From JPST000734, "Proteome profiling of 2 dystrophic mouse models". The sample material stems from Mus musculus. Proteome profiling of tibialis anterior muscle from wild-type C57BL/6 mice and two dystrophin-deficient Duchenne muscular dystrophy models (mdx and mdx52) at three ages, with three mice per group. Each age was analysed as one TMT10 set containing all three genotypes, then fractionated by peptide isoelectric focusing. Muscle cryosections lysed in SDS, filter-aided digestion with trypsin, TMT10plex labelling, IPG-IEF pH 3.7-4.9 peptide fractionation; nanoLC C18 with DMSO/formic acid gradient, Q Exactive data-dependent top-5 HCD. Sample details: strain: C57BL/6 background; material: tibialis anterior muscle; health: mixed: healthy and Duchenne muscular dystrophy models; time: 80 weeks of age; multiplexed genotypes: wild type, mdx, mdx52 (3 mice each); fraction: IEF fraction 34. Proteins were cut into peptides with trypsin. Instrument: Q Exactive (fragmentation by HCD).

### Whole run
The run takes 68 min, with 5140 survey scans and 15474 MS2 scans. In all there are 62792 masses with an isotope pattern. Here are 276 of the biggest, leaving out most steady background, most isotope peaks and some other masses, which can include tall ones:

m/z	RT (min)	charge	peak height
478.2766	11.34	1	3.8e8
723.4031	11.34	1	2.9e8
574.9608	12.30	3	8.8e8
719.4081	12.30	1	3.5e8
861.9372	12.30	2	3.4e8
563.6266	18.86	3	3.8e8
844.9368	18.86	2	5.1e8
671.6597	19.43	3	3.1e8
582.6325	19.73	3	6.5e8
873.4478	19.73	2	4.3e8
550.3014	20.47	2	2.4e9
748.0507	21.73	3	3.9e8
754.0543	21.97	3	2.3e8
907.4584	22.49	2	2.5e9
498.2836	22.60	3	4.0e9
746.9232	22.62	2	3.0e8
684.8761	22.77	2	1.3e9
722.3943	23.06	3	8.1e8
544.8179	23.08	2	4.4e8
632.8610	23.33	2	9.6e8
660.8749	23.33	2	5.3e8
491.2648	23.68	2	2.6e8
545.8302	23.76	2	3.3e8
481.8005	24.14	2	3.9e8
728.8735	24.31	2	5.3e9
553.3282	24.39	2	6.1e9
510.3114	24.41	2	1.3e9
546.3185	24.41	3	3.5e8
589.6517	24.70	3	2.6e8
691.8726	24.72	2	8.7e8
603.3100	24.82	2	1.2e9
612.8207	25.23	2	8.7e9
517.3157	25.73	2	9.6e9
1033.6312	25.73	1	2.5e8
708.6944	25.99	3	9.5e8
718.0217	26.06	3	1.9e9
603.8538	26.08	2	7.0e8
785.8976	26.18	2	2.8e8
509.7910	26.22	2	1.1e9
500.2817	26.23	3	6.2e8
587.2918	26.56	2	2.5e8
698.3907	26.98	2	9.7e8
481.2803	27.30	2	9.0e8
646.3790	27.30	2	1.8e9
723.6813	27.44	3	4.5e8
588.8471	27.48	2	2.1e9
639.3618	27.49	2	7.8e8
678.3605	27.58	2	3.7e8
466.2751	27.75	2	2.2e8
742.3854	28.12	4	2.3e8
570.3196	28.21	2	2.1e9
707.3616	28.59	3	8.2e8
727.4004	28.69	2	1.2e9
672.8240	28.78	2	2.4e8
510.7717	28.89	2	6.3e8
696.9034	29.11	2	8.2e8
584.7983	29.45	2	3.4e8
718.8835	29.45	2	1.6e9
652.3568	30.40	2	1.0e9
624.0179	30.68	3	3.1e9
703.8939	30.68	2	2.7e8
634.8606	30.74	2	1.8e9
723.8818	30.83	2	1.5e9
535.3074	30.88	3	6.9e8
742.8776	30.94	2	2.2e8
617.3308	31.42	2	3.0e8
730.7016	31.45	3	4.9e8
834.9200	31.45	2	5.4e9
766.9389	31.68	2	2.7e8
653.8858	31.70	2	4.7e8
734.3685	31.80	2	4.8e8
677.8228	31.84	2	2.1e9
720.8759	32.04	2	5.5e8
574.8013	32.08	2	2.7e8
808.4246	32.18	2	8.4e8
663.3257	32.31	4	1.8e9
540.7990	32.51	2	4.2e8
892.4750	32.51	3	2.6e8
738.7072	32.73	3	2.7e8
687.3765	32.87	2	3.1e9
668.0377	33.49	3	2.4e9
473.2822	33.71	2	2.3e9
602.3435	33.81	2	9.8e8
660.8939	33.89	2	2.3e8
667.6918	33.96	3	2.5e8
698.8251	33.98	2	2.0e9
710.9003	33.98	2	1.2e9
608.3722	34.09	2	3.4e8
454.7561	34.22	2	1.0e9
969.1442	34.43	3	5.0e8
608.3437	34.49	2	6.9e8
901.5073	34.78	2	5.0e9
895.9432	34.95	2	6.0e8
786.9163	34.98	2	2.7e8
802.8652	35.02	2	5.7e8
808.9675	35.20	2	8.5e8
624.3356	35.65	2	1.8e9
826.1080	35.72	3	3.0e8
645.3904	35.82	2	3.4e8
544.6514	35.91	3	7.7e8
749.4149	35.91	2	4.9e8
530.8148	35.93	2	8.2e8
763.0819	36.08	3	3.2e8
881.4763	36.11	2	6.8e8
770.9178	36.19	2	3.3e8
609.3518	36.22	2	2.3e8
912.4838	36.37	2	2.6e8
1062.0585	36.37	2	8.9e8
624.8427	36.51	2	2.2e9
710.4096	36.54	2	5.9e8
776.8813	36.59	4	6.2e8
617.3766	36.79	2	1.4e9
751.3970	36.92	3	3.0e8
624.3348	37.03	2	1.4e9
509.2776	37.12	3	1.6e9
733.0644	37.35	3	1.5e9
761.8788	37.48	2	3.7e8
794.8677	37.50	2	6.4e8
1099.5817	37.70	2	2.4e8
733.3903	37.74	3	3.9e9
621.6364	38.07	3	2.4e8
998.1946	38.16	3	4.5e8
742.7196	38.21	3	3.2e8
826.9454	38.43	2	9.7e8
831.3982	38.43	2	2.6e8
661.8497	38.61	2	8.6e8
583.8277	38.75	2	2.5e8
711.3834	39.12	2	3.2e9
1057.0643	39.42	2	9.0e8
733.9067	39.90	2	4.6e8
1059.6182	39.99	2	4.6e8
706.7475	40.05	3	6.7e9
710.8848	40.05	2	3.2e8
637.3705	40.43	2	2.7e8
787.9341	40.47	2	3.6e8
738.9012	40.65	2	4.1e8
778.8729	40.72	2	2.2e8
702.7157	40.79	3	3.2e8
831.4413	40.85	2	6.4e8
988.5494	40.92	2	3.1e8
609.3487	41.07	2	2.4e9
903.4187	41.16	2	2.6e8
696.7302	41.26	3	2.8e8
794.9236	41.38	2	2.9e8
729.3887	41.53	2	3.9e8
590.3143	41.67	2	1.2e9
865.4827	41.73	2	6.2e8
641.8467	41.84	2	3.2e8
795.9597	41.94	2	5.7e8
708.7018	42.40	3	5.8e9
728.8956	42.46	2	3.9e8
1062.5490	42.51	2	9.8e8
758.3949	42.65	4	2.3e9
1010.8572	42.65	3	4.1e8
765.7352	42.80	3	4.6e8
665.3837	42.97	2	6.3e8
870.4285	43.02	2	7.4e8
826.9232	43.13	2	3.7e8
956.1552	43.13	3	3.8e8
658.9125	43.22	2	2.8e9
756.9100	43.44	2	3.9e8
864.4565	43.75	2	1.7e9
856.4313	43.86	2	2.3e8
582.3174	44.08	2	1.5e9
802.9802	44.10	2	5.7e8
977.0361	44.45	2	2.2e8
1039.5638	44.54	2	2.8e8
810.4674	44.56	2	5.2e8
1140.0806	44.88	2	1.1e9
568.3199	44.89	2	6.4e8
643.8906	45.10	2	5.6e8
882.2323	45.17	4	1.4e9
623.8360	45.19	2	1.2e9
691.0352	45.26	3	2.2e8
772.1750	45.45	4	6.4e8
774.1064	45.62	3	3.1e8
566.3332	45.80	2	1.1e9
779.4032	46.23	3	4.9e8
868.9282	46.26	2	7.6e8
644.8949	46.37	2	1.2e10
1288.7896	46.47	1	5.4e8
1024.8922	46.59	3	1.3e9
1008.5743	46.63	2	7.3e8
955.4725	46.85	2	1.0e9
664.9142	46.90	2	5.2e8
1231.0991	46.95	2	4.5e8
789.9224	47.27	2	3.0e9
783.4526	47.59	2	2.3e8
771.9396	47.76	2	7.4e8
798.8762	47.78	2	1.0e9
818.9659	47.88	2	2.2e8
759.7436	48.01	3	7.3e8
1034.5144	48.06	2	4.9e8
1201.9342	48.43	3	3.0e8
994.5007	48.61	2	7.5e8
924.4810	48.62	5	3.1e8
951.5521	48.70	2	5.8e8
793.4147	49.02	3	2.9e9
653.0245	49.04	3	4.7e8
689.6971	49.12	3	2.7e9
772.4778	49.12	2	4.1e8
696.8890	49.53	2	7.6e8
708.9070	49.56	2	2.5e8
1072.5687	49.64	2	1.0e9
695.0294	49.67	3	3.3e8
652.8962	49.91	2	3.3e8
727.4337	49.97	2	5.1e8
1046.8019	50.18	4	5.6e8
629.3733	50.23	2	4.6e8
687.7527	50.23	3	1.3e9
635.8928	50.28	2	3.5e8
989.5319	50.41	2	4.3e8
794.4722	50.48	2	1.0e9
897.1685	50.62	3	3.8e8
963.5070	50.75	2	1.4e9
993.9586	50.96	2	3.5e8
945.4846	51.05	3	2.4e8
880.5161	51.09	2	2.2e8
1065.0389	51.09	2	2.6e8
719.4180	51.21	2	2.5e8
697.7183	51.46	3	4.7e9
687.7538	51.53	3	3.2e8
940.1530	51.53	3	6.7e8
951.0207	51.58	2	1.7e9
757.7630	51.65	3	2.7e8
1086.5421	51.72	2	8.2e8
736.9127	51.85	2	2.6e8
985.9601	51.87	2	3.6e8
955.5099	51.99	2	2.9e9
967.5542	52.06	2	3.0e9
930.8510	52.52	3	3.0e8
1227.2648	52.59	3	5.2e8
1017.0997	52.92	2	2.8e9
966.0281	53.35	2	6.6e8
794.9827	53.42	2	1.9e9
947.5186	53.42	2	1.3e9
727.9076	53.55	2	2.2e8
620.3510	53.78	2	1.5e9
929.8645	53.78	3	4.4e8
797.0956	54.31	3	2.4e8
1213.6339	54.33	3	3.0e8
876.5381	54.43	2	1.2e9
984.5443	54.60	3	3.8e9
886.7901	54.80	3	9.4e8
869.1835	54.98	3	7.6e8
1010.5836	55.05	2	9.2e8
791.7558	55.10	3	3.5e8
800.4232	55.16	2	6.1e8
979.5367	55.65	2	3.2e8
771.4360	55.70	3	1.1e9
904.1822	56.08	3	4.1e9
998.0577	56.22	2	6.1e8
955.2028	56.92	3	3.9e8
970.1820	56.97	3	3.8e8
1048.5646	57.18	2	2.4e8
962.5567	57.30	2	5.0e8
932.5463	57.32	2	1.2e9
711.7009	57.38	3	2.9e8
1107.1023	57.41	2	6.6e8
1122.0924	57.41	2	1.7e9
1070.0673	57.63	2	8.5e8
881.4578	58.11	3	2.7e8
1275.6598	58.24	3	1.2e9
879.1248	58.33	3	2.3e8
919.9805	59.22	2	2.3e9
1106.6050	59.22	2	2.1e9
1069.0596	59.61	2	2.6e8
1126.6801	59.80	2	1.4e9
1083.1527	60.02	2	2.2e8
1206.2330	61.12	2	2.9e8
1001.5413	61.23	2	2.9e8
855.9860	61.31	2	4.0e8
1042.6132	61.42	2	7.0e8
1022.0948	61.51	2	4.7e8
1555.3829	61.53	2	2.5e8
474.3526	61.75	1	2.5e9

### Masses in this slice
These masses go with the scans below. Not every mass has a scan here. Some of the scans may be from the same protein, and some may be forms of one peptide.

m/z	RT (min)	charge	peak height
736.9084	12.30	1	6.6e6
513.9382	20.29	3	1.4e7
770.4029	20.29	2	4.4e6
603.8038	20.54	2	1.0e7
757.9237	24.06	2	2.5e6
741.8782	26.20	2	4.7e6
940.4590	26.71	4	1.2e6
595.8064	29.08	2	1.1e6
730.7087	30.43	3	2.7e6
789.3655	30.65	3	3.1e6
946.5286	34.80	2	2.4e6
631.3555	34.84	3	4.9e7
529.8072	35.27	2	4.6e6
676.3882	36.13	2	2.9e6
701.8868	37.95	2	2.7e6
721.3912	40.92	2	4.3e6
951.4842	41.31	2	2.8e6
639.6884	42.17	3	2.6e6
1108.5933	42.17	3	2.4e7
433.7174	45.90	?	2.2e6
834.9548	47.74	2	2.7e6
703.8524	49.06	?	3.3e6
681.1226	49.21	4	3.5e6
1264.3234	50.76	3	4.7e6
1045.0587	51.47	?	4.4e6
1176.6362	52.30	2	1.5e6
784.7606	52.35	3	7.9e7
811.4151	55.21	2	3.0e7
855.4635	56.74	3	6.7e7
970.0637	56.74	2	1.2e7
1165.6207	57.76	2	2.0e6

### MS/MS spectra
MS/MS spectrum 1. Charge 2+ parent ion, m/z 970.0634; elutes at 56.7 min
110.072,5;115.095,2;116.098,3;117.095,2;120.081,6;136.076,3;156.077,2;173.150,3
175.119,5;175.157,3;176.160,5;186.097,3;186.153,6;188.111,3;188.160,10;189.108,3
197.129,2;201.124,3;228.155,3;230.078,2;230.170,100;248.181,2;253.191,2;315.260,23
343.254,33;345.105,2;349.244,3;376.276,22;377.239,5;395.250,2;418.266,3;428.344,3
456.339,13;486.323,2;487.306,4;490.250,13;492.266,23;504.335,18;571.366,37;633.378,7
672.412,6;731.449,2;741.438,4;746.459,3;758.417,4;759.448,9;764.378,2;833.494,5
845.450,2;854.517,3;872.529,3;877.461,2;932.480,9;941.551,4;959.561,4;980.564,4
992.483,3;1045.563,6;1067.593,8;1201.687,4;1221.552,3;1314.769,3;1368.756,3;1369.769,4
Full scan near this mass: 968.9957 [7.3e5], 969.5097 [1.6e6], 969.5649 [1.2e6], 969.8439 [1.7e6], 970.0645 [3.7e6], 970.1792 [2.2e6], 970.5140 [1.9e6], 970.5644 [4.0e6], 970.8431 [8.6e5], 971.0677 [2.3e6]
Ion assignments:
376.276	y1 +K(+229.16)
504.335	y2 +Q
633.378	y3 +E
746.459	y4 +L
833.494	y5 +S
980.564	y6 +F
1067.593	y7 +S
1368.756	y10 +TSI
343.254	b1 +(+229.16)-L
456.339	b2 +L
571.366	b3 +D
672.412	b4 +T
759.448	b5 +S
872.529	b6 +I
959.561	b7 +S
486.323	y2-H2O
487.306	y2-NH3
741.438	b5-H2O
854.517	b6-H2O
941.551	b7-H2O
315.260	a1
428.344	a2
731.449	a5
201.124	int SI
120.081	F immonium
230.170	whole tag
1369.769	y10 13C
Matches:
- (+229.16)-LLDTSISFSLEQK(+229.16) - 99%
Source protein: ER membrane protein complex subunit 1 (Emc1, Q8C7X2)

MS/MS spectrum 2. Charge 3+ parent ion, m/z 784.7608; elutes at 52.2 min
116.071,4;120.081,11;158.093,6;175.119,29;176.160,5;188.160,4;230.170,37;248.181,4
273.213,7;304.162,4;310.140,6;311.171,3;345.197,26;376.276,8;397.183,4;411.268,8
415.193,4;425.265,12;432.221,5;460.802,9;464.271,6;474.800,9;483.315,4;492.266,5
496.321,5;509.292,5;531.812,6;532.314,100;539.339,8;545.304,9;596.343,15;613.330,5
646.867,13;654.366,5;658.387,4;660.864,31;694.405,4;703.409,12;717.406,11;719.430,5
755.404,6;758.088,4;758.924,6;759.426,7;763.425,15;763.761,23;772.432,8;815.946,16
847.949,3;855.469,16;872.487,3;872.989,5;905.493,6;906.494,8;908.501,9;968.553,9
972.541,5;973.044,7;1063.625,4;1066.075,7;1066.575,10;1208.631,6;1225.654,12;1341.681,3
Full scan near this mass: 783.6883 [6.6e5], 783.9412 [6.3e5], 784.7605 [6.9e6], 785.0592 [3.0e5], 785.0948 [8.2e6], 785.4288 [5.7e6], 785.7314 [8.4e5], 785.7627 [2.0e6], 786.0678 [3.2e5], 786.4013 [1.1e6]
Ion assignments:
175.119	y1 +R
304.162	y2 +E
432.221	y3 +Q
545.304	y4 +I
658.387	y5 +I
772.432	y6 +N
345.197	b1 +(+229.16)-D
492.266	b2 +F
425.265	b3^2 +K(+229.16)
474.800	b4^2 +V
1063.625	b5 +D
532.314	b5^2
596.343	b6^2 +Q
660.864	b7^2 +E
717.406	b8^2 +I
847.949	b10^2 +M(+15.99)N
158.093	y1-NH3
415.193	y3-NH3
755.404	y6-NH3
855.469	y7-CH4SO
968.553	y8-CH4SO
1225.654	y10-CH4SO
464.271	a2
763.425	precursor-CH4SO^3
719.430	int FK(+229.16)VD
120.081	F immonium
230.170	whole tag
763.761	precursor-CH4SO^3 13C
Matches:
- (+229.16)-DFK(+229.16)VDQEIM(+15.99)NIIQER - 99%
Source protein: NADH dehydrogenase [ubiquinone] 1 beta subcomplex subunit 10 (Ndufb10, Q9DCS9)

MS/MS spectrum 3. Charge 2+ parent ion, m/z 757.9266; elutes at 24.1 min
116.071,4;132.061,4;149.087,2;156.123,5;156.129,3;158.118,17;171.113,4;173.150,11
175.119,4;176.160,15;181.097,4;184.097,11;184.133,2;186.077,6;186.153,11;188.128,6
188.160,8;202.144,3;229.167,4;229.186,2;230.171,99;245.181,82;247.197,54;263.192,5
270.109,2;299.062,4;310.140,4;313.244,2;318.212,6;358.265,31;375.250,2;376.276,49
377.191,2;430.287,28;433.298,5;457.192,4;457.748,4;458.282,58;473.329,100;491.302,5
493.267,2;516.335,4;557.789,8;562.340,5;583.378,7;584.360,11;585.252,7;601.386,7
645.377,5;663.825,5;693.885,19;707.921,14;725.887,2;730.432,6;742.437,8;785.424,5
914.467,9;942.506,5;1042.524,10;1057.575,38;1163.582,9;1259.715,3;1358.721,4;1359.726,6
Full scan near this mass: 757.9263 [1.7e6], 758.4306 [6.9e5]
Ion assignments:
376.276	y1 +K(+229.16)
473.329	y2 +P
601.386	y3 +Q
730.432	y4 +E
1057.575	y7 +PTE
458.282	b1 +(+229.16)-K(+100.02)
785.424	b4 +PTE
914.467	b5 +E
1042.524	b6 +Q
358.265	y1-H2O
583.378	y3-H2O
584.360	y3-NH3
942.506	y6-H2O
430.287	a1
457.192	int PTEE
585.252	int PTEEQ
230.171	whole tag
Matches:
- (+229.16)-K(+100.02)PTEEQPK(+229.16) - 90%
Source protein: Triadin (Trdn, E9Q9K5)

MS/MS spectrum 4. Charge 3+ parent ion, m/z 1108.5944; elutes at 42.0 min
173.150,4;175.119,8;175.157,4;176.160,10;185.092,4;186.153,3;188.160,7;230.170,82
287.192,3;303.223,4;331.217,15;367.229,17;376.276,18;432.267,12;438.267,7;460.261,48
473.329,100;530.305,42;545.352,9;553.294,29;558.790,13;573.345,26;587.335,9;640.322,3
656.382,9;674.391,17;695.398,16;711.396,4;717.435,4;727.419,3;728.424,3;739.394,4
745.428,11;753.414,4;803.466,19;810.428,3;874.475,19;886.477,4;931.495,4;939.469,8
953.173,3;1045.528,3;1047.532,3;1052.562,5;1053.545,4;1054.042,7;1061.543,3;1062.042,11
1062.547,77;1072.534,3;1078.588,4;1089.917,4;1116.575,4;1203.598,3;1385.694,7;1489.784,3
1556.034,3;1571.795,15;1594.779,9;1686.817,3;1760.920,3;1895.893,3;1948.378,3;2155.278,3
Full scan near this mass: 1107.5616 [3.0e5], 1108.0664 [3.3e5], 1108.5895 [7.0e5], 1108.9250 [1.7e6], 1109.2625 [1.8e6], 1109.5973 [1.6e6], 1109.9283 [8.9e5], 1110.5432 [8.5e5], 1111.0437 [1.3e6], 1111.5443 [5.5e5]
Ion assignments:
376.276	y1 +K(+229.16)
473.329	y2 +P
803.466	y5 +GC(+57.02)I
695.398	y8^2 +NK(+229.16)N(+0.98)
331.217	b1 +(+229.16)-T
460.261	b2 +E
573.345	b3 +I
674.391	b4 +T
745.428	b5 +A
874.475	b6 +E
931.495	b7 +G
1045.528	b8 +N
1116.575	b9 +A
1203.598	b10 +S
1052.562	y15-NH3^2
656.382	b4-H2O
727.419	b5-H2O
303.223	a1
432.267	a2
545.352	a3
717.435	a5
587.335	int DNK(+229.16)
230.170	whole tag
Matches:
- (+229.16)-TEITAEGNASTTTTVIDNK(+229.16)N(+0.98)GC(+57.02)IPK(+229.16) - 85%
Source protein: Triadin (Trdn, E9Q9K5)

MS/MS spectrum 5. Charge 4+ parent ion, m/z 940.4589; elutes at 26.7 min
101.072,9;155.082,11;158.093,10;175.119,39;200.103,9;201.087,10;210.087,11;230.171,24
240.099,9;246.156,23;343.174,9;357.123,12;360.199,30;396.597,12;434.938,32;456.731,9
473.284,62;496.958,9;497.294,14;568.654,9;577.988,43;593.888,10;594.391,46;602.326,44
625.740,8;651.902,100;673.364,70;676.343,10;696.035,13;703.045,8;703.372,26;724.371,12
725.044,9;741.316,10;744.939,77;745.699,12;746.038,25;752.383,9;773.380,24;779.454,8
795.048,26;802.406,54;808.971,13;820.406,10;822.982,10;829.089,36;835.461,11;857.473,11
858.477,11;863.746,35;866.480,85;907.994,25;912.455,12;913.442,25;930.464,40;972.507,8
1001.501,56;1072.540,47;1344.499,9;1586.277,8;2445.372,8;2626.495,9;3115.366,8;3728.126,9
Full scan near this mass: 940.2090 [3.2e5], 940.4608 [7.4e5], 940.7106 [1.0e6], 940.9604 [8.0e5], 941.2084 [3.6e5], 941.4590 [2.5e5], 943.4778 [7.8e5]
Ion assignments:
175.119	y1 +R
246.156	y2 +A
360.199	y3 +N
473.284	y4 +L
602.326	y5 +E
673.364	y6 +A
802.406	y7 +E
930.464	y8 +Q
1001.501	y9 +A
1072.540	y10 +A
594.391	b4^2
396.597	b4^3
651.902	b5^2 +D
434.938	b5^3
744.939	b7^2 +AD
496.958	b7^3
808.971	b8^2 +Q
866.480	b9^2 +D
577.988	b9^3
158.093	y1-NH3
343.174	y3-NH3
912.455	y8-H2O
913.442	y8-NH3
456.731	y8-H2O^2
857.473	b9-H2O^2
200.103	int AQ
201.087	int Q(+0.98)A
101.072	Q immonium
230.171	whole tag
497.294	b7^3 13C
Matches:
- (+229.16)-K(+229.16)K(+229.16)QDDADQDM(+15.99)MMAGMASQ(+0.98)AAQEAELNAR - 25%
- (+229.16)-K(+229.16)K(+229.16)QDDADQDMMMAGM(+15.99)ASQAAQEAELNAR isolated at M+1 - 20%
- (+229.16)-K(+229.16)K(+229.16)QDDADQDMMM(+15.99)AGMASQAAQEAELNAR isolated at M+1 - 15%
- (+229.16)-K(+229.16)K(+229.16)QDDADQDMM(+15.99)MAGMASQAAQEAELNAR isolated at M+1 - 15%
Source protein: a variant or close relative of Laminin subunit gamma-1 (Lamc1, P02468), if the peptide is right

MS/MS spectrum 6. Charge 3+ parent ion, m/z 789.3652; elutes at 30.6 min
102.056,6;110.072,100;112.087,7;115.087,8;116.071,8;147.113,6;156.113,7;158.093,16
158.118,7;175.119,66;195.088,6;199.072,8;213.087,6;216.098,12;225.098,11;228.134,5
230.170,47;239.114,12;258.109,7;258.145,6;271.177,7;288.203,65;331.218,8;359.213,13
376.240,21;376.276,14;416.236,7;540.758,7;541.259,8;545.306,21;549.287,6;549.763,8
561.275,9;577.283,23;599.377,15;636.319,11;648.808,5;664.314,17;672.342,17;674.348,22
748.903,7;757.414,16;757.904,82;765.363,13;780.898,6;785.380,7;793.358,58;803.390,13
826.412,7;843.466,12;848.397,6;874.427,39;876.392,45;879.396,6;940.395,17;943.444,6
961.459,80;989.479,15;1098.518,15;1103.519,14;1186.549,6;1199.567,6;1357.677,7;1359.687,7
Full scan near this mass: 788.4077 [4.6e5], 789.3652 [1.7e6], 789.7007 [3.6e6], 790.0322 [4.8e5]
Ion assignments:
175.119	y1 +R
288.203	y2 +I
545.306	y4 +QE
674.348	y5 +E
803.390	y6 +E
874.427	y7 +A
961.459	y8 +S
1098.518	y9 +H
549.763	y9^2
1199.567	y10 +T
359.213	b1 +(+229.16)-E
577.283	b2 +W(+31.99)
664.314	b3 +S
793.358	b4 +E
940.395	b5 +M(+15.99)
158.093	y1-NH3
271.177	y2-NH3
785.380	y6-H2O
943.444	y8-H2O
540.758	y9-H2O^2
876.392	b5-CH4SO
989.479	b6-CH4SO
1103.519	b7-CH4SO
331.218	a1
549.287	a2
636.319	a3
765.363	a4
216.098	int NT
225.098	int HS
228.134	int IN
239.114	int TH
258.109	int EQ
102.056	E immonium
110.072	H immonium
112.087	R-NH3 immonium
230.170	whole tag
541.259	y9-H2O^2 13C
Matches:
- (+229.16)-EW(+31.99)SEM(+15.99)INTHSAEEQEIR - 90%
Source protein: 1-phosphatidylinositol 4,5-bisphosphate phosphodiesterase (Plcb4, Q91UZ1)

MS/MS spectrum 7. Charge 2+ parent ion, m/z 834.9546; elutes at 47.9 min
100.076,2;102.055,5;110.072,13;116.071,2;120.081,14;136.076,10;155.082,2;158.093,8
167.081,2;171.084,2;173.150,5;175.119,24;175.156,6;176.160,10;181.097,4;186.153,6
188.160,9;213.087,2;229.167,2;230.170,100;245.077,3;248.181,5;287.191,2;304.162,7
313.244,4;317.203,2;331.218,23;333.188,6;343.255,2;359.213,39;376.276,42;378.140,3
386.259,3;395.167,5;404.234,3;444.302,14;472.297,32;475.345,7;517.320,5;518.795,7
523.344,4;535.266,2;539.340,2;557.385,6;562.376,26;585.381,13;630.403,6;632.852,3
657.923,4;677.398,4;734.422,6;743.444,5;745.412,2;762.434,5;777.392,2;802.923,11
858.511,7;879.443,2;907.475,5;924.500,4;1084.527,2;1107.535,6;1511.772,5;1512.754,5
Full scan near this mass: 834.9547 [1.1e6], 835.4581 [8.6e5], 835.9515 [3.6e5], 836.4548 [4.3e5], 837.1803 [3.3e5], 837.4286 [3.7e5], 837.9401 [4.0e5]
Ion assignments:
376.276	y1 +K(+229.16)
475.345	y2 +V
562.376	y3 +S
677.398	y4 +D
734.422	y5 +G
924.500	y6 +W(+3.99)
1084.527	y7 +C(+57.02)
359.213	b1 +(+229.16)-E
472.297	b2 +L
585.381	b3 +I
745.412	b4 +C(+57.02)
1107.535	b7 +W(+3.99)GD
907.475	y6-NH3
331.218	a1
444.302	a2
557.385	a3
102.055	E immonium
230.170	whole tag
Matches:
- (+229.16)-ELIC(+57.02)W(+3.99)GDSVK(+229.16) - 90%
Source protein: Glycogen debranching enzyme (Agl, F8VPN4)

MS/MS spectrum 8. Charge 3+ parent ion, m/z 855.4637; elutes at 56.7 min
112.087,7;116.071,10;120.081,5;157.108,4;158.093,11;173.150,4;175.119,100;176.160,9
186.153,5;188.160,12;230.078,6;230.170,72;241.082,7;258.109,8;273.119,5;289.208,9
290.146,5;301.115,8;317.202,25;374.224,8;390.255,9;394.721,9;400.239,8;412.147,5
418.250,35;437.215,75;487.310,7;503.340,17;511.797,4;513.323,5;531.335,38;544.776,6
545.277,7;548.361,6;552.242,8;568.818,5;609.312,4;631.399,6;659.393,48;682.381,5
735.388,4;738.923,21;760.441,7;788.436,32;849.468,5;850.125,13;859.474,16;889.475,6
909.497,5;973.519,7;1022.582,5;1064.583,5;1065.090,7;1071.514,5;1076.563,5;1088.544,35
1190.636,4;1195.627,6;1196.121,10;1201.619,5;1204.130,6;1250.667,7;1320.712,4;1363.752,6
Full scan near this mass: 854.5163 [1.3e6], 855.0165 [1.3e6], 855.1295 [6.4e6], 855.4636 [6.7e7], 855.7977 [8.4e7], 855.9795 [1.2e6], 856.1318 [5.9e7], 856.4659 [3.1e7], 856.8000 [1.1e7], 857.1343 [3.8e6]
Ion assignments:
175.119	y1 +R
290.146	y2 +D
437.215	y3 +F
552.242	y4 +D
909.497	y5 +K(+229.16)
1022.582	y6 +L
511.797	y6^2
568.818	y7^2 +N
1250.667	y8 +N
1363.752	y9 +L
682.381	y9^2
738.923	y10^2 +I
317.202	b1 +(+229.16)-S
418.250	b2 +T
531.335	b3 +L
659.393	b4 +Q
788.436	b5 +E
859.474	b6 +A
973.519	b7 +N
1088.544	b8 +D
1201.619	b9 +I
1064.583	b15^2
1195.627	b17^2 +FD
157.108	y1-H2O
158.093	y1-NH3
273.119	y2-NH3
400.239	b2-H2O
513.323	b3-H2O
1071.514	b8-NH3
289.208	a1
390.255	a2
503.340	a3
631.399	a4
760.441	a5
230.078	int ND
258.109	int QE
301.115	int AND
735.388	int K(+229.16)DFD
112.087	R-NH3 immonium
120.081	F immonium
230.170	whole tag
1065.090	b15^2 13C
1196.121	b17^2 13C
Matches:
- (+229.16)-STLQEANDILNNLK(+229.16)DFDR - 99%
Source protein: Laminin subunit gamma-1 (Lamc1, P02468)

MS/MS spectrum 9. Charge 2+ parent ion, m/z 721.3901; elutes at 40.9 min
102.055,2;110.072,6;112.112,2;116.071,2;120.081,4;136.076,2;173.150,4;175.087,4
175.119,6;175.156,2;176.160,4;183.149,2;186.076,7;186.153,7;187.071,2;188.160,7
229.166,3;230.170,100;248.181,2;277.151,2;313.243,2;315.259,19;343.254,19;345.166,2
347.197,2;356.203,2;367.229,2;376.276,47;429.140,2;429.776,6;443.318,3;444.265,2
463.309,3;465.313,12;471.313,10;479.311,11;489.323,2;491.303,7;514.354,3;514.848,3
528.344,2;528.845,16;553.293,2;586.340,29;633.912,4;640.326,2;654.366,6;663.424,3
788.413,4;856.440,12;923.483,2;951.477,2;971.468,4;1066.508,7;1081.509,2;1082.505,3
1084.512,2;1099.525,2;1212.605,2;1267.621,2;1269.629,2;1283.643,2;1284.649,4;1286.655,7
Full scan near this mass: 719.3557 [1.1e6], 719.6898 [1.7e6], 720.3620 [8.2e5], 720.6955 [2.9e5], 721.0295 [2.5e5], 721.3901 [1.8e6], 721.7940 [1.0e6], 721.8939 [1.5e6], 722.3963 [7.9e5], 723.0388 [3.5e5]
Ion assignments:
376.276	y1 +K(+229.16)
491.303	y2 +D
654.366	y3 +Y
856.440	y4 +W(+15.99)
971.468	y5 +D
1099.525	y6 +Q
343.254	b1 +(+229.16)-I
471.313	b2 +Q
586.340	b3 +D
788.413	b4 +W(+15.99)
951.477	b5 +Y
1066.508	b6 +D
1081.509	y6-H2O
1082.505	y6-NH3
315.259	a1
443.318	a2
923.483	a5
136.076	Y immonium
230.170	whole tag
Matches:
- (+229.16)-IQDW(+15.99)YDK(+229.16) - 90%
Source protein: Keratin, type I cytoskeletal 9 (KRT9, P35527, Homo sapiens) (or a close relative), a common contaminant

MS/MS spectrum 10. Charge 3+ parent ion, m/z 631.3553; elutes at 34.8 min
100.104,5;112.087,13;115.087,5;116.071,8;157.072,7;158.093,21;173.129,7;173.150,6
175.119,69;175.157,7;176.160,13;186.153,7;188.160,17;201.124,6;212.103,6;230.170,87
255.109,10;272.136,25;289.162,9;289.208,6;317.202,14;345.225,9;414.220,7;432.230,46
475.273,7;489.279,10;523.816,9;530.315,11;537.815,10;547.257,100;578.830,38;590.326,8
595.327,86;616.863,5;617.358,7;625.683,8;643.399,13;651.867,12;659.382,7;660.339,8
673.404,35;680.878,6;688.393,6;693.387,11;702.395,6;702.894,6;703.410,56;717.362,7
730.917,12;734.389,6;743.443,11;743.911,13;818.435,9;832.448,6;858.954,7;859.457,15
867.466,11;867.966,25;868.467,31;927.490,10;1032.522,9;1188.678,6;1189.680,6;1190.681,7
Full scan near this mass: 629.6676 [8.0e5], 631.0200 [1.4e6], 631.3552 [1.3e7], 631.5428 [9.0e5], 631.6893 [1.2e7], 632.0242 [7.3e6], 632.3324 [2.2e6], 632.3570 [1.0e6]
Ion assignments:
175.119	y1 +R
289.162	y2 +N
489.279	y4 +TV
590.326	y5 +T
703.410	y6 +L
818.435	y7 +D
616.863	y9^2 +GK(+229.16)
673.404	y10^2 +L
730.917	y11^2 +D
317.202	b1 +(+229.16)-S
432.230	b2 +D
547.257	b3 +D
660.339	b4 +L
717.362	b5 +G
537.815	b6^2 +K(+229.16)
595.327	b7^2 +D
651.867	b8^2 +L
702.395	b9^2 +T
158.093	y1-NH3
272.136	y2-NH3
414.220	b2-H2O
693.387	b9-H2O^2
743.911	b10-H2O^2
289.208	a1
625.683	precursor-NH3^3
173.129	int TV-CO
201.124	int TV
530.315	int GK(+229.16)D
643.399	int DLGK(+229.16)
112.087	R-NH3 immonium
230.170	whole tag
702.894	b9^2 13C
Matches:
- (+229.16)-SDDLGK(+229.16)DLTTVNR - 99%
Source protein: Spectrin beta chain, erythrocytic (Sptb, P15508)

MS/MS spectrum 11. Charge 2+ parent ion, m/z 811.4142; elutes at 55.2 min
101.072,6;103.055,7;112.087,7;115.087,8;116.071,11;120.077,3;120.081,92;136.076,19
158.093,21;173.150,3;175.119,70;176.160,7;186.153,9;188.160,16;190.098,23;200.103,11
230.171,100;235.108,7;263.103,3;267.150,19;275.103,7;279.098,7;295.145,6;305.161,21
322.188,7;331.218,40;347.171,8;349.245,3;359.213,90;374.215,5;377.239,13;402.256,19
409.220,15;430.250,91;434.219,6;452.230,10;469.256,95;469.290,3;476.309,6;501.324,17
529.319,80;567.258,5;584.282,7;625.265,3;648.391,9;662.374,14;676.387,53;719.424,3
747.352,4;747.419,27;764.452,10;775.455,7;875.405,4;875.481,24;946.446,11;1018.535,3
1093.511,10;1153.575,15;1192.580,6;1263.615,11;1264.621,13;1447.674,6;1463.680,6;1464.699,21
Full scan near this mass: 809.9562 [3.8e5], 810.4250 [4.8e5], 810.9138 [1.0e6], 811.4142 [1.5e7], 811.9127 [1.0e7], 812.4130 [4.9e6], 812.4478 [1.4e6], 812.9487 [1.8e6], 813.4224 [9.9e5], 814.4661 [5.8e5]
Ion assignments:
175.119	y1 +R
322.188	y2 +F
469.256	y3 +F
584.282	y4 +D
747.352	y5 +Y
875.405	y6 +Q
946.446	y7 +A
1093.511	y8 +F
1192.580	y9 +V
1263.615	y10 +A
359.213	b1 +(+229.16)-E
430.250	b2 +A
529.319	b3 +V
676.387	b4 +F
747.419	b5 +A
875.481	b6 +Q
1153.575	b8 +YD
158.093	y1-NH3
305.161	y2-NH3
452.230	y3-NH3
567.258	y4-NH3
331.218	a1
402.256	a2
501.324	a3
648.391	a4
719.424	a5
200.103	int AQ
235.108	int DF-CO
263.103	int DF
267.150	int FF-CO
279.098	int YD
295.145	int FF
347.171	int FAQ
101.072	Q immonium
112.087	R-NH3 immonium
120.081	F immonium
136.076	Y immonium
230.171	whole tag
1264.621	y10 13C
Matches:
- (+229.16)-EAVFAQYDFFR - 99%
Source protein: Tenascin XB (Tnxb, A0A5F8MPH8)

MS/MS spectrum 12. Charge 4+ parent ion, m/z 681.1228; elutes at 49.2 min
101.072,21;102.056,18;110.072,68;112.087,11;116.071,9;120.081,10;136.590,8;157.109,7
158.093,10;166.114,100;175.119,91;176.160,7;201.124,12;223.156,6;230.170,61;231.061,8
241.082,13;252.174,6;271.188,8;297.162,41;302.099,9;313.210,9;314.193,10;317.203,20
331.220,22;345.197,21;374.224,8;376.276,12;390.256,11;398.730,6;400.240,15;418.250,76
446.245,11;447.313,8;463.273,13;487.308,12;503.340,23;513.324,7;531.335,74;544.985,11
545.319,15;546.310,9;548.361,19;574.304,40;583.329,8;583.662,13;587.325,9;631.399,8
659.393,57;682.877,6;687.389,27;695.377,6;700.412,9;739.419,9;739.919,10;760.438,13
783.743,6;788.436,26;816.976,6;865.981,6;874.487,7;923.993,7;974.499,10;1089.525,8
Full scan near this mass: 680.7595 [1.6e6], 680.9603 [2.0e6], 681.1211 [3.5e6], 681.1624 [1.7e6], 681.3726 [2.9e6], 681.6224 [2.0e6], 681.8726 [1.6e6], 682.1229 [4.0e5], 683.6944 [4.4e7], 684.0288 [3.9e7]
Compared with scan 8, the neutral mass is about 157.09 Da heavier. Recurring here: that scan's b1, b2, b3, b4, b5 and y1.
Ion assignments:
175.119	y1 +R
331.220	y2 +R
166.114	y2^2
446.245	y3 +D
297.162	y4^2 +F
760.438	y10^2
816.976	y11^2 +I
544.985	y11^3
874.487	y12^2 +D
583.329	y12^3
317.203	b1 +(+229.16)-S
418.250	b2 +T
531.335	b3 +L
659.393	b4 +Q
788.436	b5 +E
974.499	b7 +AN(+0.98)
1089.525	b8 +D
157.109	y1-H2O
158.093	y1-NH3
313.210	y2-H2O
314.193	y2-NH3
695.377	y9-NH3^2
865.981	y12-NH3^2
400.240	b2-H2O
513.324	b3-H2O
390.256	a2
503.340	a3
631.399	a4
231.061	int N(+0.98)D
302.099	int AN(+0.98)D
101.072	Q immonium
102.056	E immonium
112.087	R-NH3 immonium
120.081	F immonium
230.170	whole tag
545.319	y11^3 13C
583.662	y12^3 13C
Matches:
- (+229.16)-STLQEAN(+0.98)DILNNLK(+229.16)DFDRR - 95%
Source protein: Laminin subunit gamma-1 (Lamc1, P02468)

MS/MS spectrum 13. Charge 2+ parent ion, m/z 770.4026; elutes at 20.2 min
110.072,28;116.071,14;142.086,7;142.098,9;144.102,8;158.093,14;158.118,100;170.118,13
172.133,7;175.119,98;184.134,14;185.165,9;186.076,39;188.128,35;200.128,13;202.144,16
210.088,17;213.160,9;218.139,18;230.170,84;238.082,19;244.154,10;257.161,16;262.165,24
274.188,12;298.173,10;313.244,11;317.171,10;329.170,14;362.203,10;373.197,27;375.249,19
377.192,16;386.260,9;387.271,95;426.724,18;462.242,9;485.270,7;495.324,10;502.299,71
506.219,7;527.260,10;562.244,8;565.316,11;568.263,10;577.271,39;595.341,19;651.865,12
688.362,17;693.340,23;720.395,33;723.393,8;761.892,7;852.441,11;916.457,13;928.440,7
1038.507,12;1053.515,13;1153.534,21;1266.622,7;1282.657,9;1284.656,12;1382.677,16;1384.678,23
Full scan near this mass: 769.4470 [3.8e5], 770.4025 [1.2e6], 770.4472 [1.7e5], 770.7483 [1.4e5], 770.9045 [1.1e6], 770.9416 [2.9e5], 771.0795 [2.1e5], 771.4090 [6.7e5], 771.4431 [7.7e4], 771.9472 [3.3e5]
Ion assignments:
175.119	y1 +R
274.188	y2 +V
387.271	y3 +I
502.299	y4 +D
688.362	y6 +AD
595.341	b2 +(+229.16)-HK(+100.02)
723.393	b3 +Q
852.441	b4 +E
462.242	b5^2 +A
1038.507	b6 +D
1153.534	b7 +D
577.271	b7^2
1266.622	b8 +I
158.093	y1-NH3
257.161	y2-NH3
485.270	y4-NH3
928.440	y8-NH3
568.263	b7-H2O^2
761.892	precursor-NH3^2
110.072	H immonium
230.170	whole tag
Matches:
- (+229.16)-HK(+100.02)QEADDIVR - 90%
Source protein: Laminin subunit gamma-1 (Lamc1, P02468)

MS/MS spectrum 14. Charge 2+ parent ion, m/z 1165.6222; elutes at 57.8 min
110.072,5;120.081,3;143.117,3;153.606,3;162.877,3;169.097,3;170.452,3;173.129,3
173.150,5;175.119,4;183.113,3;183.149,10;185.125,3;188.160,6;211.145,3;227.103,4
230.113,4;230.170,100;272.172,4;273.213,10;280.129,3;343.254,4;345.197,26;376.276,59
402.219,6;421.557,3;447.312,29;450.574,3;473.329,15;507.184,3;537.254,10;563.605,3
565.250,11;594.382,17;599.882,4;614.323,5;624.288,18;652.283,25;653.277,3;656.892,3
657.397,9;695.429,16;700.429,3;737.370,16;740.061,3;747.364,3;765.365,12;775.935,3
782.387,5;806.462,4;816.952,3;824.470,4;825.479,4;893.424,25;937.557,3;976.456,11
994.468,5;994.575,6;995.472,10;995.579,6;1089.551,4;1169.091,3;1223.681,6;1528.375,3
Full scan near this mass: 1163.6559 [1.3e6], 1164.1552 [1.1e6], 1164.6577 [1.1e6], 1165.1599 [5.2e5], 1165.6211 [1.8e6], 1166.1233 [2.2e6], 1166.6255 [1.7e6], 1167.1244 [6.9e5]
Ion assignments:
376.276	y1 +K(+229.16)
447.312	y2 +A
594.382	y3 +F
695.429	y4 +T
824.470	y5 +E
937.557	y6 +L
994.575	y7 +G
1223.681	y9 +TQ
345.197	b1 +(+229.16)-D
402.219	b2 +G
565.250	b3 +M(+31.99)
652.283	b4 +S
765.365	b5 +L
893.424	b6 +Q
994.468	b7 +T
806.462	y5-H2O
976.456	b7-H2O
1089.551	b8-H2O
537.254	a3
624.288	a4
737.370	a5
230.113	int QT
120.081	F immonium
230.170	whole tag
995.579	y7 13C
Matches:
- (+229.16)-DGM(+31.99)SLQTLTQGLETFAK(+229.16) - 90%
Source protein: Magnesium-dependent phosphatase 1 (Mdp1, Q9D967)

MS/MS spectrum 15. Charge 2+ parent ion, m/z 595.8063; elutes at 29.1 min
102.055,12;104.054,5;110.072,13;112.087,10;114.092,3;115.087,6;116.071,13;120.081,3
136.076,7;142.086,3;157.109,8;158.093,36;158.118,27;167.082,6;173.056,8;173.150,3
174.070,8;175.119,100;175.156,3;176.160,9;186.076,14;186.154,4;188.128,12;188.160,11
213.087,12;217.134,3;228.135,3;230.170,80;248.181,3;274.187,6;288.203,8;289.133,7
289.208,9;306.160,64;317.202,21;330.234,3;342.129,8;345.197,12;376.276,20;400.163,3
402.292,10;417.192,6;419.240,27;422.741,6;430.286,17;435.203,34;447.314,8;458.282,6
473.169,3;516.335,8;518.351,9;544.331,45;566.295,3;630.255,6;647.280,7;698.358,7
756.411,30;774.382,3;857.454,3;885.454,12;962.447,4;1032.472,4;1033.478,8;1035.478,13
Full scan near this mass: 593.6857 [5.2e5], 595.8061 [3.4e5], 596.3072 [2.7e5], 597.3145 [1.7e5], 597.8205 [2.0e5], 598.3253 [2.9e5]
Ion assignments:
175.119	y1 +R
306.160	y2 +M
435.203	y3 +E
647.280	y5 +PD
317.202	b1 +(+229.16)-S
430.286	b2 +L
544.331	b3 +N
756.411	b5 +PD
885.454	b6 +E
157.109	y1-H2O
158.093	y1-NH3
289.133	y2-NH3
417.192	y3-H2O
630.255	y5-NH3
289.208	a1
402.292	a2
516.335	a3
857.454	a6
213.087	int PD
228.135	int LN
342.129	int PDE
473.169	int PDEM
102.055	E immonium
104.054	M immonium
112.087	R-NH3 immonium
230.170	whole tag
Matches:
- (+229.16)-SLNPDEMR - 99%
Source protein: Importin subunit alpha-5 (Kpna1, Q60960)

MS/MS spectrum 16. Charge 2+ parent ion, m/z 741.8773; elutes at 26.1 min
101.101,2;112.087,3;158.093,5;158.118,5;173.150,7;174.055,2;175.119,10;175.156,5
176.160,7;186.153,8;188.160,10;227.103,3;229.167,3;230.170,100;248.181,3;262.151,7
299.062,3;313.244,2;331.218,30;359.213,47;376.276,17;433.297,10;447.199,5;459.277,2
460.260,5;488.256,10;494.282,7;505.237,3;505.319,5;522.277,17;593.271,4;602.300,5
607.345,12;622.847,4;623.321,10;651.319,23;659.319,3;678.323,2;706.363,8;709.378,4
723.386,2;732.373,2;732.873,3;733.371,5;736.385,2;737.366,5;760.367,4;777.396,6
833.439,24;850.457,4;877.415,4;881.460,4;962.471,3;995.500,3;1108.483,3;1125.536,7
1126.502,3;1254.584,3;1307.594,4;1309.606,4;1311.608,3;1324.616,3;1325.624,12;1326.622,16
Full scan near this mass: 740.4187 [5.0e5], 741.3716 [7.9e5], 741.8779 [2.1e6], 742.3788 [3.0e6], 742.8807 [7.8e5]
Ion assignments:
376.276	y1 +K(+229.16)
505.319	y2 +E
723.386	y3 +W(+31.99)
881.460	y5 +GT
995.500	y6 +N
359.213	b1 +(+229.16)-E
488.256	b2 +E
602.300	b3 +N
659.319	b4 +G
760.367	b5 +T
706.363	y3-NH3
331.218	a1
460.260	a2
732.373	a5
732.873	precursor-H2O^2
733.371	precursor-NH3^2
230.170	whole tag
Matches:
- (+229.16)-EENGTW(+31.99)EK(+229.16) - 90%
Source protein: Protein SEC13 homolog (Sec13, Q9D1M0)

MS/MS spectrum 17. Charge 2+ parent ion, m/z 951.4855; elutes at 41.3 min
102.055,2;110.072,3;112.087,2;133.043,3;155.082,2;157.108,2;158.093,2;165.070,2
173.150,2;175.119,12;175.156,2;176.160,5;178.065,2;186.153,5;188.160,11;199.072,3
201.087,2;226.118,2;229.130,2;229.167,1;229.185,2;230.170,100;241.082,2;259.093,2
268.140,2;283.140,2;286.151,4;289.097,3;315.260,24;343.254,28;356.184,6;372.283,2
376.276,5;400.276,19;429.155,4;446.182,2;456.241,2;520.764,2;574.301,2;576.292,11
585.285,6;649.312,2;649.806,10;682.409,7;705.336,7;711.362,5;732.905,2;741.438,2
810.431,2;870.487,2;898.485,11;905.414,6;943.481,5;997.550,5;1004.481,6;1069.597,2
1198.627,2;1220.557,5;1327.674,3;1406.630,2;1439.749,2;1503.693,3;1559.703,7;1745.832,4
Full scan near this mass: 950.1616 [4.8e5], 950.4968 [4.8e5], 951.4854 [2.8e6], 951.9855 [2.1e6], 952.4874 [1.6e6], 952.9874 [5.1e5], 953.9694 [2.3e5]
Ion assignments:
175.119	y1 +R
576.292	y4 +LC(+57.02)Q
705.336	y5 +E
905.414	y7 +AE
1004.481	y8 +V
1220.557	y10 +SE
1559.703	y14
343.254	b1 +(+229.16)-L
400.276	b2 +G
682.409	b5 +PGQ
898.485	b7 +SE
997.550	b8 +V
1439.749	b12
157.108	y1-H2O
158.093	y1-NH3
286.151	y2-NH3
446.182	y3-NH3
315.260	a1
372.283	a2
870.487	a7
155.082	int GP
201.087	int AE
241.082	int EE-H2O
259.093	int EE
283.140	int PGQ
289.097	int C(+57.02)Q
102.055	E immonium
112.087	R-NH3 immonium
133.043	C(cam) immonium
230.170	whole tag
Matches:
- (+229.16)-LGPGQSEVAEELC(+57.02)QR - 99%
Source protein: Myomegalin (Pde4dip, Q80YT7)

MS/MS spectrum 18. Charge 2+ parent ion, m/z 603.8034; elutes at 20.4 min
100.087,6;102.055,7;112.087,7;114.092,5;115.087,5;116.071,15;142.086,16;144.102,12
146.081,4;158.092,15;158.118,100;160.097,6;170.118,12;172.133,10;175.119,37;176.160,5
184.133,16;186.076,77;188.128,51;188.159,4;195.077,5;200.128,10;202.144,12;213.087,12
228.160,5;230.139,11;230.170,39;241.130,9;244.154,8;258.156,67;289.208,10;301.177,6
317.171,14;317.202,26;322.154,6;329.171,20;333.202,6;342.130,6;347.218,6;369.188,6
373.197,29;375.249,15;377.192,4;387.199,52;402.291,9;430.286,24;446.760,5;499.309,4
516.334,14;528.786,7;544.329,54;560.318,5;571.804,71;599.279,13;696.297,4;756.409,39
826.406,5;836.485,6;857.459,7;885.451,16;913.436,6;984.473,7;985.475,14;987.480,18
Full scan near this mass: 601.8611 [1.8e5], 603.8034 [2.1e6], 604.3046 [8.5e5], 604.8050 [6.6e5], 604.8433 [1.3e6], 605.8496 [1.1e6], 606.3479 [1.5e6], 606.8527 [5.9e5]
Relative to scan 15, the neutral mass is about 15.99 Da heavier. The peaks in common include that scan's b1, b2, b3, b5, b6 and y1. Moved by the same mass: scan 15's y2 to 322.154.
Ion assignments:
175.119	y1 +R
322.154	y2 +M(+15.99)
317.202	b1 +(+229.16)-S
430.286	b2 +L
544.329	b3 +N
756.409	b5 +PD
885.451	b6 +E
158.092	y1-NH3
258.156	y2-CH4SO
387.199	y3-CH4SO
599.279	y5-CH4SO
826.406	y7-CH4SO
289.208	a1
402.291	a2
516.334	a3
857.459	a6
571.804	precursor-CH4SO^2
342.130	int PDE
102.055	E immonium
112.087	R-NH3 immonium
230.170	whole tag
Matches:
- (+229.16)-SLNPDEM(+15.99)R - 99%
Source protein: Importin subunit alpha-5 (Kpna1, Q60960)

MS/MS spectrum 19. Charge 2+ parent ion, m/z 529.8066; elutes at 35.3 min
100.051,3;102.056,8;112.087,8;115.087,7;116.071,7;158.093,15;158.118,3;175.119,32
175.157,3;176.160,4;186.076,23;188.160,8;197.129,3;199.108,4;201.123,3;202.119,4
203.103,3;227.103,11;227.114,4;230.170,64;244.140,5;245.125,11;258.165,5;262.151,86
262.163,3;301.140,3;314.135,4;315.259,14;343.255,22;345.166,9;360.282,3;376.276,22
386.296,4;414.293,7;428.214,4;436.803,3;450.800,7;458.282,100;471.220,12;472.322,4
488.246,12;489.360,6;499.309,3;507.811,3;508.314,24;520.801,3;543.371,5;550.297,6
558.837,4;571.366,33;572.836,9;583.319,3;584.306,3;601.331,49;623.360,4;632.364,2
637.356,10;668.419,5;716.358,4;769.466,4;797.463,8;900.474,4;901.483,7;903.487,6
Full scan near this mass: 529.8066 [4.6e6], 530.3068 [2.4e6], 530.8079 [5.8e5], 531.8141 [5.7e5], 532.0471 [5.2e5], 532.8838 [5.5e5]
Ion assignments:
175.119	y1 +R
262.151	y2 +S
488.246	y4 +PE
601.331	y5 +I
716.358	y6 +D
343.255	b1 +(+229.16)-L
458.282	b2 +D
571.366	b3 +I
668.419	b4 +P
797.463	b5 +E
158.093	y1-NH3
244.140	y2-H2O
245.125	y2-NH3
471.220	y4-NH3
583.319	y5-H2O
584.306	y5-NH3
315.259	a1
543.371	a3
769.466	a5
520.801	precursor-H2O^2
199.108	int PE-CO
227.103	int PE
314.135	int PES
102.056	E immonium
112.087	R-NH3 immonium
230.170	whole tag
Matches:
- (+229.16)-LDIPESR - 99%
Source protein: Plexin-B2 (Plxnb2, B2RXS4)

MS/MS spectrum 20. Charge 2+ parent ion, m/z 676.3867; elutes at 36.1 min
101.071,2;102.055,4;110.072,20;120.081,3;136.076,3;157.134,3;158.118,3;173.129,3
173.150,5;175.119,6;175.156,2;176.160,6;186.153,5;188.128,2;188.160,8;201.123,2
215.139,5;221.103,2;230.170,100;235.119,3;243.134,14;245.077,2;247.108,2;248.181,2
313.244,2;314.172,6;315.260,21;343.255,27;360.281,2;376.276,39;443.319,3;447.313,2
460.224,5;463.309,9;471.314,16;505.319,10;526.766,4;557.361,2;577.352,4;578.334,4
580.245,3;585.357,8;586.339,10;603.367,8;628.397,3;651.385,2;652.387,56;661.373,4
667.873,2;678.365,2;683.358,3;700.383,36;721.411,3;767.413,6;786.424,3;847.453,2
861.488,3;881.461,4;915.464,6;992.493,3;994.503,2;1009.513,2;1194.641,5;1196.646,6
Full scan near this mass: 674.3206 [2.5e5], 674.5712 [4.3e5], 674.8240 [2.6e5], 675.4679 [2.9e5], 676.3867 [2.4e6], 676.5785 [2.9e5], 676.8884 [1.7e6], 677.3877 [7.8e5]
Ion assignments:
376.276	y1 +K(+229.16)
505.319	y2 +E
652.387	y3 +F
767.413	y4 +N(+0.98)
881.461	y5 +N
1009.513	y6 +Q
343.255	b1 +(+229.16)-I
471.314	b2 +Q
585.357	b3 +N
700.383	b4 +N(+0.98)
847.453	b5 +F
992.493	y6-NH3
683.358	b4-NH3
315.260	a1
443.319	a2
557.361	a3
667.873	precursor-NH3^2
101.071	Q immonium
102.055	E immonium
120.081	F immonium
230.170	whole tag
Matches:
- (+229.16)-IQNN(+0.98)FEK(+229.16) - 99%
Source protein: Glycogen debranching enzyme (Agl, F8VPN4)

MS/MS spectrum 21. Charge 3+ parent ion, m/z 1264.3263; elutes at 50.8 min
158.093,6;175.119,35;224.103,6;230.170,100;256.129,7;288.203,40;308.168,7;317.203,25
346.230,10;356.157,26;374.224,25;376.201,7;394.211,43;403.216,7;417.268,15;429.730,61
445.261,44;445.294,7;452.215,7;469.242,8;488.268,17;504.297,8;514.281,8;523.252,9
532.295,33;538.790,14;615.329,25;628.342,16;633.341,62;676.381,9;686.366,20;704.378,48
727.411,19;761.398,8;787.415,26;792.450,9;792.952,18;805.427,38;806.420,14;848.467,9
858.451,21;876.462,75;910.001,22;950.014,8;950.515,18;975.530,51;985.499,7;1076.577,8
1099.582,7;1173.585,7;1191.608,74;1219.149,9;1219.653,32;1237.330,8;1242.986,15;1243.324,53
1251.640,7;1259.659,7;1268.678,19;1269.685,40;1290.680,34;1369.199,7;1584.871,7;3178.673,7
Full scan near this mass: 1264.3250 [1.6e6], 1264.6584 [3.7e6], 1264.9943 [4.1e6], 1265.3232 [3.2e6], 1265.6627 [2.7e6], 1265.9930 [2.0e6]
Ion assignments:
175.119	y1 +R
288.203	y2 +L
317.203	b1 +(+229.16)-S
374.224	b2 +G
445.261	b3 +A
532.295	b4 +S
633.341	b5 +T
704.378	b6 +A
805.427	b7 +T
876.462	b8 +A
975.530	b9 +V
1076.577	b10 +T
1191.608	b11 +D
1290.680	b12 +V
158.093	y1-NH3
628.342	y5-CH4SO
727.411	y6-CH4SO
452.215	y7-NH3^2
985.499	y8-CH4SO
514.281	b4-H2O
615.329	b5-H2O
686.366	b6-H2O
787.415	b7-H2O
858.451	b8-H2O
1173.585	b11-H2O
346.230	a2
417.268	a3
504.297	a4
676.381	a6
848.467	a8
1242.986	precursor-CH4SO^3
356.157	int PSGN
469.242	int PSGNL
230.170	whole tag
1243.324	precursor-CH4SO^3 13C
Matches:
- (+229.16)-SGASTATAVTDVPSGNLAGAGEAGK(+229.16)LEEVM(+15.99)QELR - 90%
Source protein: Coronin-1B (Coro1b, Q9WUM3)

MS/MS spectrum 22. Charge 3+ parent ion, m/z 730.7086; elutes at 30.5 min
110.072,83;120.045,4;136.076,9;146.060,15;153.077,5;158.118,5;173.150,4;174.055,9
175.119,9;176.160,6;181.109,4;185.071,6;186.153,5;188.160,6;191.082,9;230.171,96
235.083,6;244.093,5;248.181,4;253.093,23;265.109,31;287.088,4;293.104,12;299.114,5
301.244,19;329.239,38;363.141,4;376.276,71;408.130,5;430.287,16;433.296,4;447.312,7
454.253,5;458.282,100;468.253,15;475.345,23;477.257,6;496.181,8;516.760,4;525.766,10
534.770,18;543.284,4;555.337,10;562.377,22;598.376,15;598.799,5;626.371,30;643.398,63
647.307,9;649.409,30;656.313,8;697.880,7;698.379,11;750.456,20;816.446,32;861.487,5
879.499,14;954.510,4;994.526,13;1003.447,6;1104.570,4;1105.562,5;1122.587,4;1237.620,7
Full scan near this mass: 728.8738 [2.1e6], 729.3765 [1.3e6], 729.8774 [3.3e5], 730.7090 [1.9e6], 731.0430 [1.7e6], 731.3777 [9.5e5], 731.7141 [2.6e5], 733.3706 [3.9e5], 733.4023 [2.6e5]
Ion assignments:
376.276	y1 +K(+229.16)
475.345	y2 +V
562.377	y3 +S
649.409	y4 +S
750.456	y5 +T
879.499	y6 +E
994.526	y7 +D
1122.587	y8 +Q
1237.620	y9 +D
329.239	b1 +(+229.16)-V
458.282	b2 +E
555.337	b3 +P
626.371	b4 +A
816.446	b5 +W(+3.99)
477.257	b6^2 +H
534.770	b7^2 +D
598.799	b8^2 +Q
656.313	b9^2 +D
861.487	y6-H2O
1104.570	y8-H2O
1105.562	y8-NH3
468.253	b6-H2O^2
525.766	b7-H2O^2
647.307	b9-H2O^2
301.244	a1
430.287	a2
598.376	a4
244.093	int DQ
253.093	int HD
496.181	int HDQD
110.072	H immonium
230.171	whole tag
Matches:
- (+229.16)-VEPAW(+3.99)HDQDETSSVK(+229.16) - 90%
Source protein: La-related protein 1 (Larp1, Q6ZQ58)

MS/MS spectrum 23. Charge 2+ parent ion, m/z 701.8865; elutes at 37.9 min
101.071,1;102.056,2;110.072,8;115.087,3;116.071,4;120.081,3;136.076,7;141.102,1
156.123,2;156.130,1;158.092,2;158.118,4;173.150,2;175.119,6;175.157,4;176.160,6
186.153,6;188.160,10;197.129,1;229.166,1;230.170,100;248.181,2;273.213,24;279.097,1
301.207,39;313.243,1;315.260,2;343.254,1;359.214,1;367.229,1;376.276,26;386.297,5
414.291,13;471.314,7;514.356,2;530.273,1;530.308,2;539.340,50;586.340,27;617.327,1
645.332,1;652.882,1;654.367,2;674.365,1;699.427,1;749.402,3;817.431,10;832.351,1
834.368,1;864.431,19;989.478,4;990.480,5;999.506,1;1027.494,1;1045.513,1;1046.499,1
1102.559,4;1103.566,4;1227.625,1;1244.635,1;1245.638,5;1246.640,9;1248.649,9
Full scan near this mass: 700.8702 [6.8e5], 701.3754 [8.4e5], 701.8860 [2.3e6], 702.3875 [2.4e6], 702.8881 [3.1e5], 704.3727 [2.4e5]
Ion assignments:
376.276	y1 +K(+229.16)
539.340	y2 +Y
654.367	y3 +D
817.431	y4 +Y
989.478	y6 +GD
1102.559	y7 +L
301.207	b1 +(+229.16)-A
414.291	b2 +L
471.314	b3 +G
586.340	b4 +D
749.402	b5 +Y
864.431	b6 +D
1027.494	b7 +Y
273.213	a1
386.297	a2
999.506	a7
279.097	int DY
136.076	Y immonium
230.170	whole tag
990.480	y6 13C
1103.566	y7 13C
Matches:
- (+229.16)-ALGDYDYK(+229.16) - 99%
Source protein: Protein phosphatase 1B (Ppm1b, P36993)

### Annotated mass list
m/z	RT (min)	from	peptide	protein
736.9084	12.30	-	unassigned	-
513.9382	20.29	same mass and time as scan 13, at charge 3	(+229.16)-HK(+100.02)QEADDIVR	Lamc1
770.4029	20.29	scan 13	(+229.16)-HK(+100.02)QEADDIVR	Lamc1
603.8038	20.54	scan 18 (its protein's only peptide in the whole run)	(+229.16)-SLNPDEM(+15.99)R	Kpna1 (rests on one peptide)
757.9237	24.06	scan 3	(+229.16)-K(+100.02)PTEEQPK(+229.16)	Trdn
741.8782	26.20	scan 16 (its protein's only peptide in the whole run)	(+229.16)-EENGTW(+31.99)EK(+229.16)	Sec13 (rests on one peptide)
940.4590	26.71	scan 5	(+229.16)-K(+229.16)K(+229.16)QDDADQDM(+15.99)MMAGMASQ(+0.98)AAQEAELNAR (only a guess)	a variant or close relative of Lamc1, if the peptide is right
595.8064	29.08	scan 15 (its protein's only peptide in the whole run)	(+229.16)-SLNPDEMR	Kpna1 (rests on one peptide)
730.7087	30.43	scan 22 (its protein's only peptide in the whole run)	(+229.16)-VEPAW(+3.99)HDQDETSSVK(+229.16)	Larp1 (rests on one peptide)
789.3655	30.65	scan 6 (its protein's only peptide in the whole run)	(+229.16)-EW(+31.99)SEM(+15.99)INTHSAEEQEIR	Plcb4 (rests on one peptide)
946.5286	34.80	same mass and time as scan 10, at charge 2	(+229.16)-SDDLGK(+229.16)DLTTVNR	Sptb
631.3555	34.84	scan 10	(+229.16)-SDDLGK(+229.16)DLTTVNR	Sptb
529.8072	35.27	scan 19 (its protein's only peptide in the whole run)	(+229.16)-LDIPESR	Plxnb2 (rests on one peptide)
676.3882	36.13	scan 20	(+229.16)-IQNN(+0.98)FEK(+229.16)	Agl
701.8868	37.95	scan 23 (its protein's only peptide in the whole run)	(+229.16)-ALGDYDYK(+229.16)	Ppm1b (rests on one peptide)
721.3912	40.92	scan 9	(+229.16)-IQDW(+15.99)YDK(+229.16)	KRT9 of Homo sapiens (or a close relative), a contaminant
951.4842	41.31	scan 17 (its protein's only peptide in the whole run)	(+229.16)-LGPGQSEVAEELC(+57.02)QR	Pde4dip (rests on one peptide)
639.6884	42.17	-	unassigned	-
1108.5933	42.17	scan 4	(+229.16)-TEITAEGNASTTTTVIDNK(+229.16)N(+0.98)GC(+57.02)IPK(+229.16)	Trdn
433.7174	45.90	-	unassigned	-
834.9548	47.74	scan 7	(+229.16)-ELIC(+57.02)W(+3.99)GDSVK(+229.16)	Agl
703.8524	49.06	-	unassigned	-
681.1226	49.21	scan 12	(+229.16)-STLQEAN(+0.98)DILNNLK(+229.16)DFDRR	Lamc1
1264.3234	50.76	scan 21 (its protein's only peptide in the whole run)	(+229.16)-SGASTATAVTDVPSGNLAGAGEAGK(+229.16)LEEVM(+15.99)QELR	Coro1b (rests on one peptide)
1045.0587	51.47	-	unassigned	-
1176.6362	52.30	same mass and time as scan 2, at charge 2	(+229.16)-DFK(+229.16)VDQEIM(+15.99)NIIQER	Ndufb10
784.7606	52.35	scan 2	(+229.16)-DFK(+229.16)VDQEIM(+15.99)NIIQER	Ndufb10
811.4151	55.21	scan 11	(+229.16)-EAVFAQYDFFR	Tnxb
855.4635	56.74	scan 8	(+229.16)-STLQEANDILNNLK(+229.16)DFDR	Lamc1
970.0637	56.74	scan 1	(+229.16)-LLDTSISFSLEQK(+229.16)	Emc1
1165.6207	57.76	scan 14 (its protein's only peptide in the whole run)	(+229.16)-DGM(+31.99)SLQTLTQGLETFAK(+229.16)	Mdp1 (rests on one peptide)

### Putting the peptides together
- Scans 3 and 4: 2 peptides of Triadin (Trdn, E9Q9K5). These scans cover residues 2-26 and 380-387 of its 693 residues.
- Scans 7 and 20: 2 peptides of Glycogen debranching enzyme (Agl, F8VPN4). These scans cover residues 483-492 and 1331-1337 of its 1532 residues.
- Scans 8, 12 and 13: 3 peptides of Laminin subunit gamma-1 (Lamc1, P02468). These scans cover residues 1188-1197 and 1356-1374 of its 1607 residues. Scan 5 may belong here too.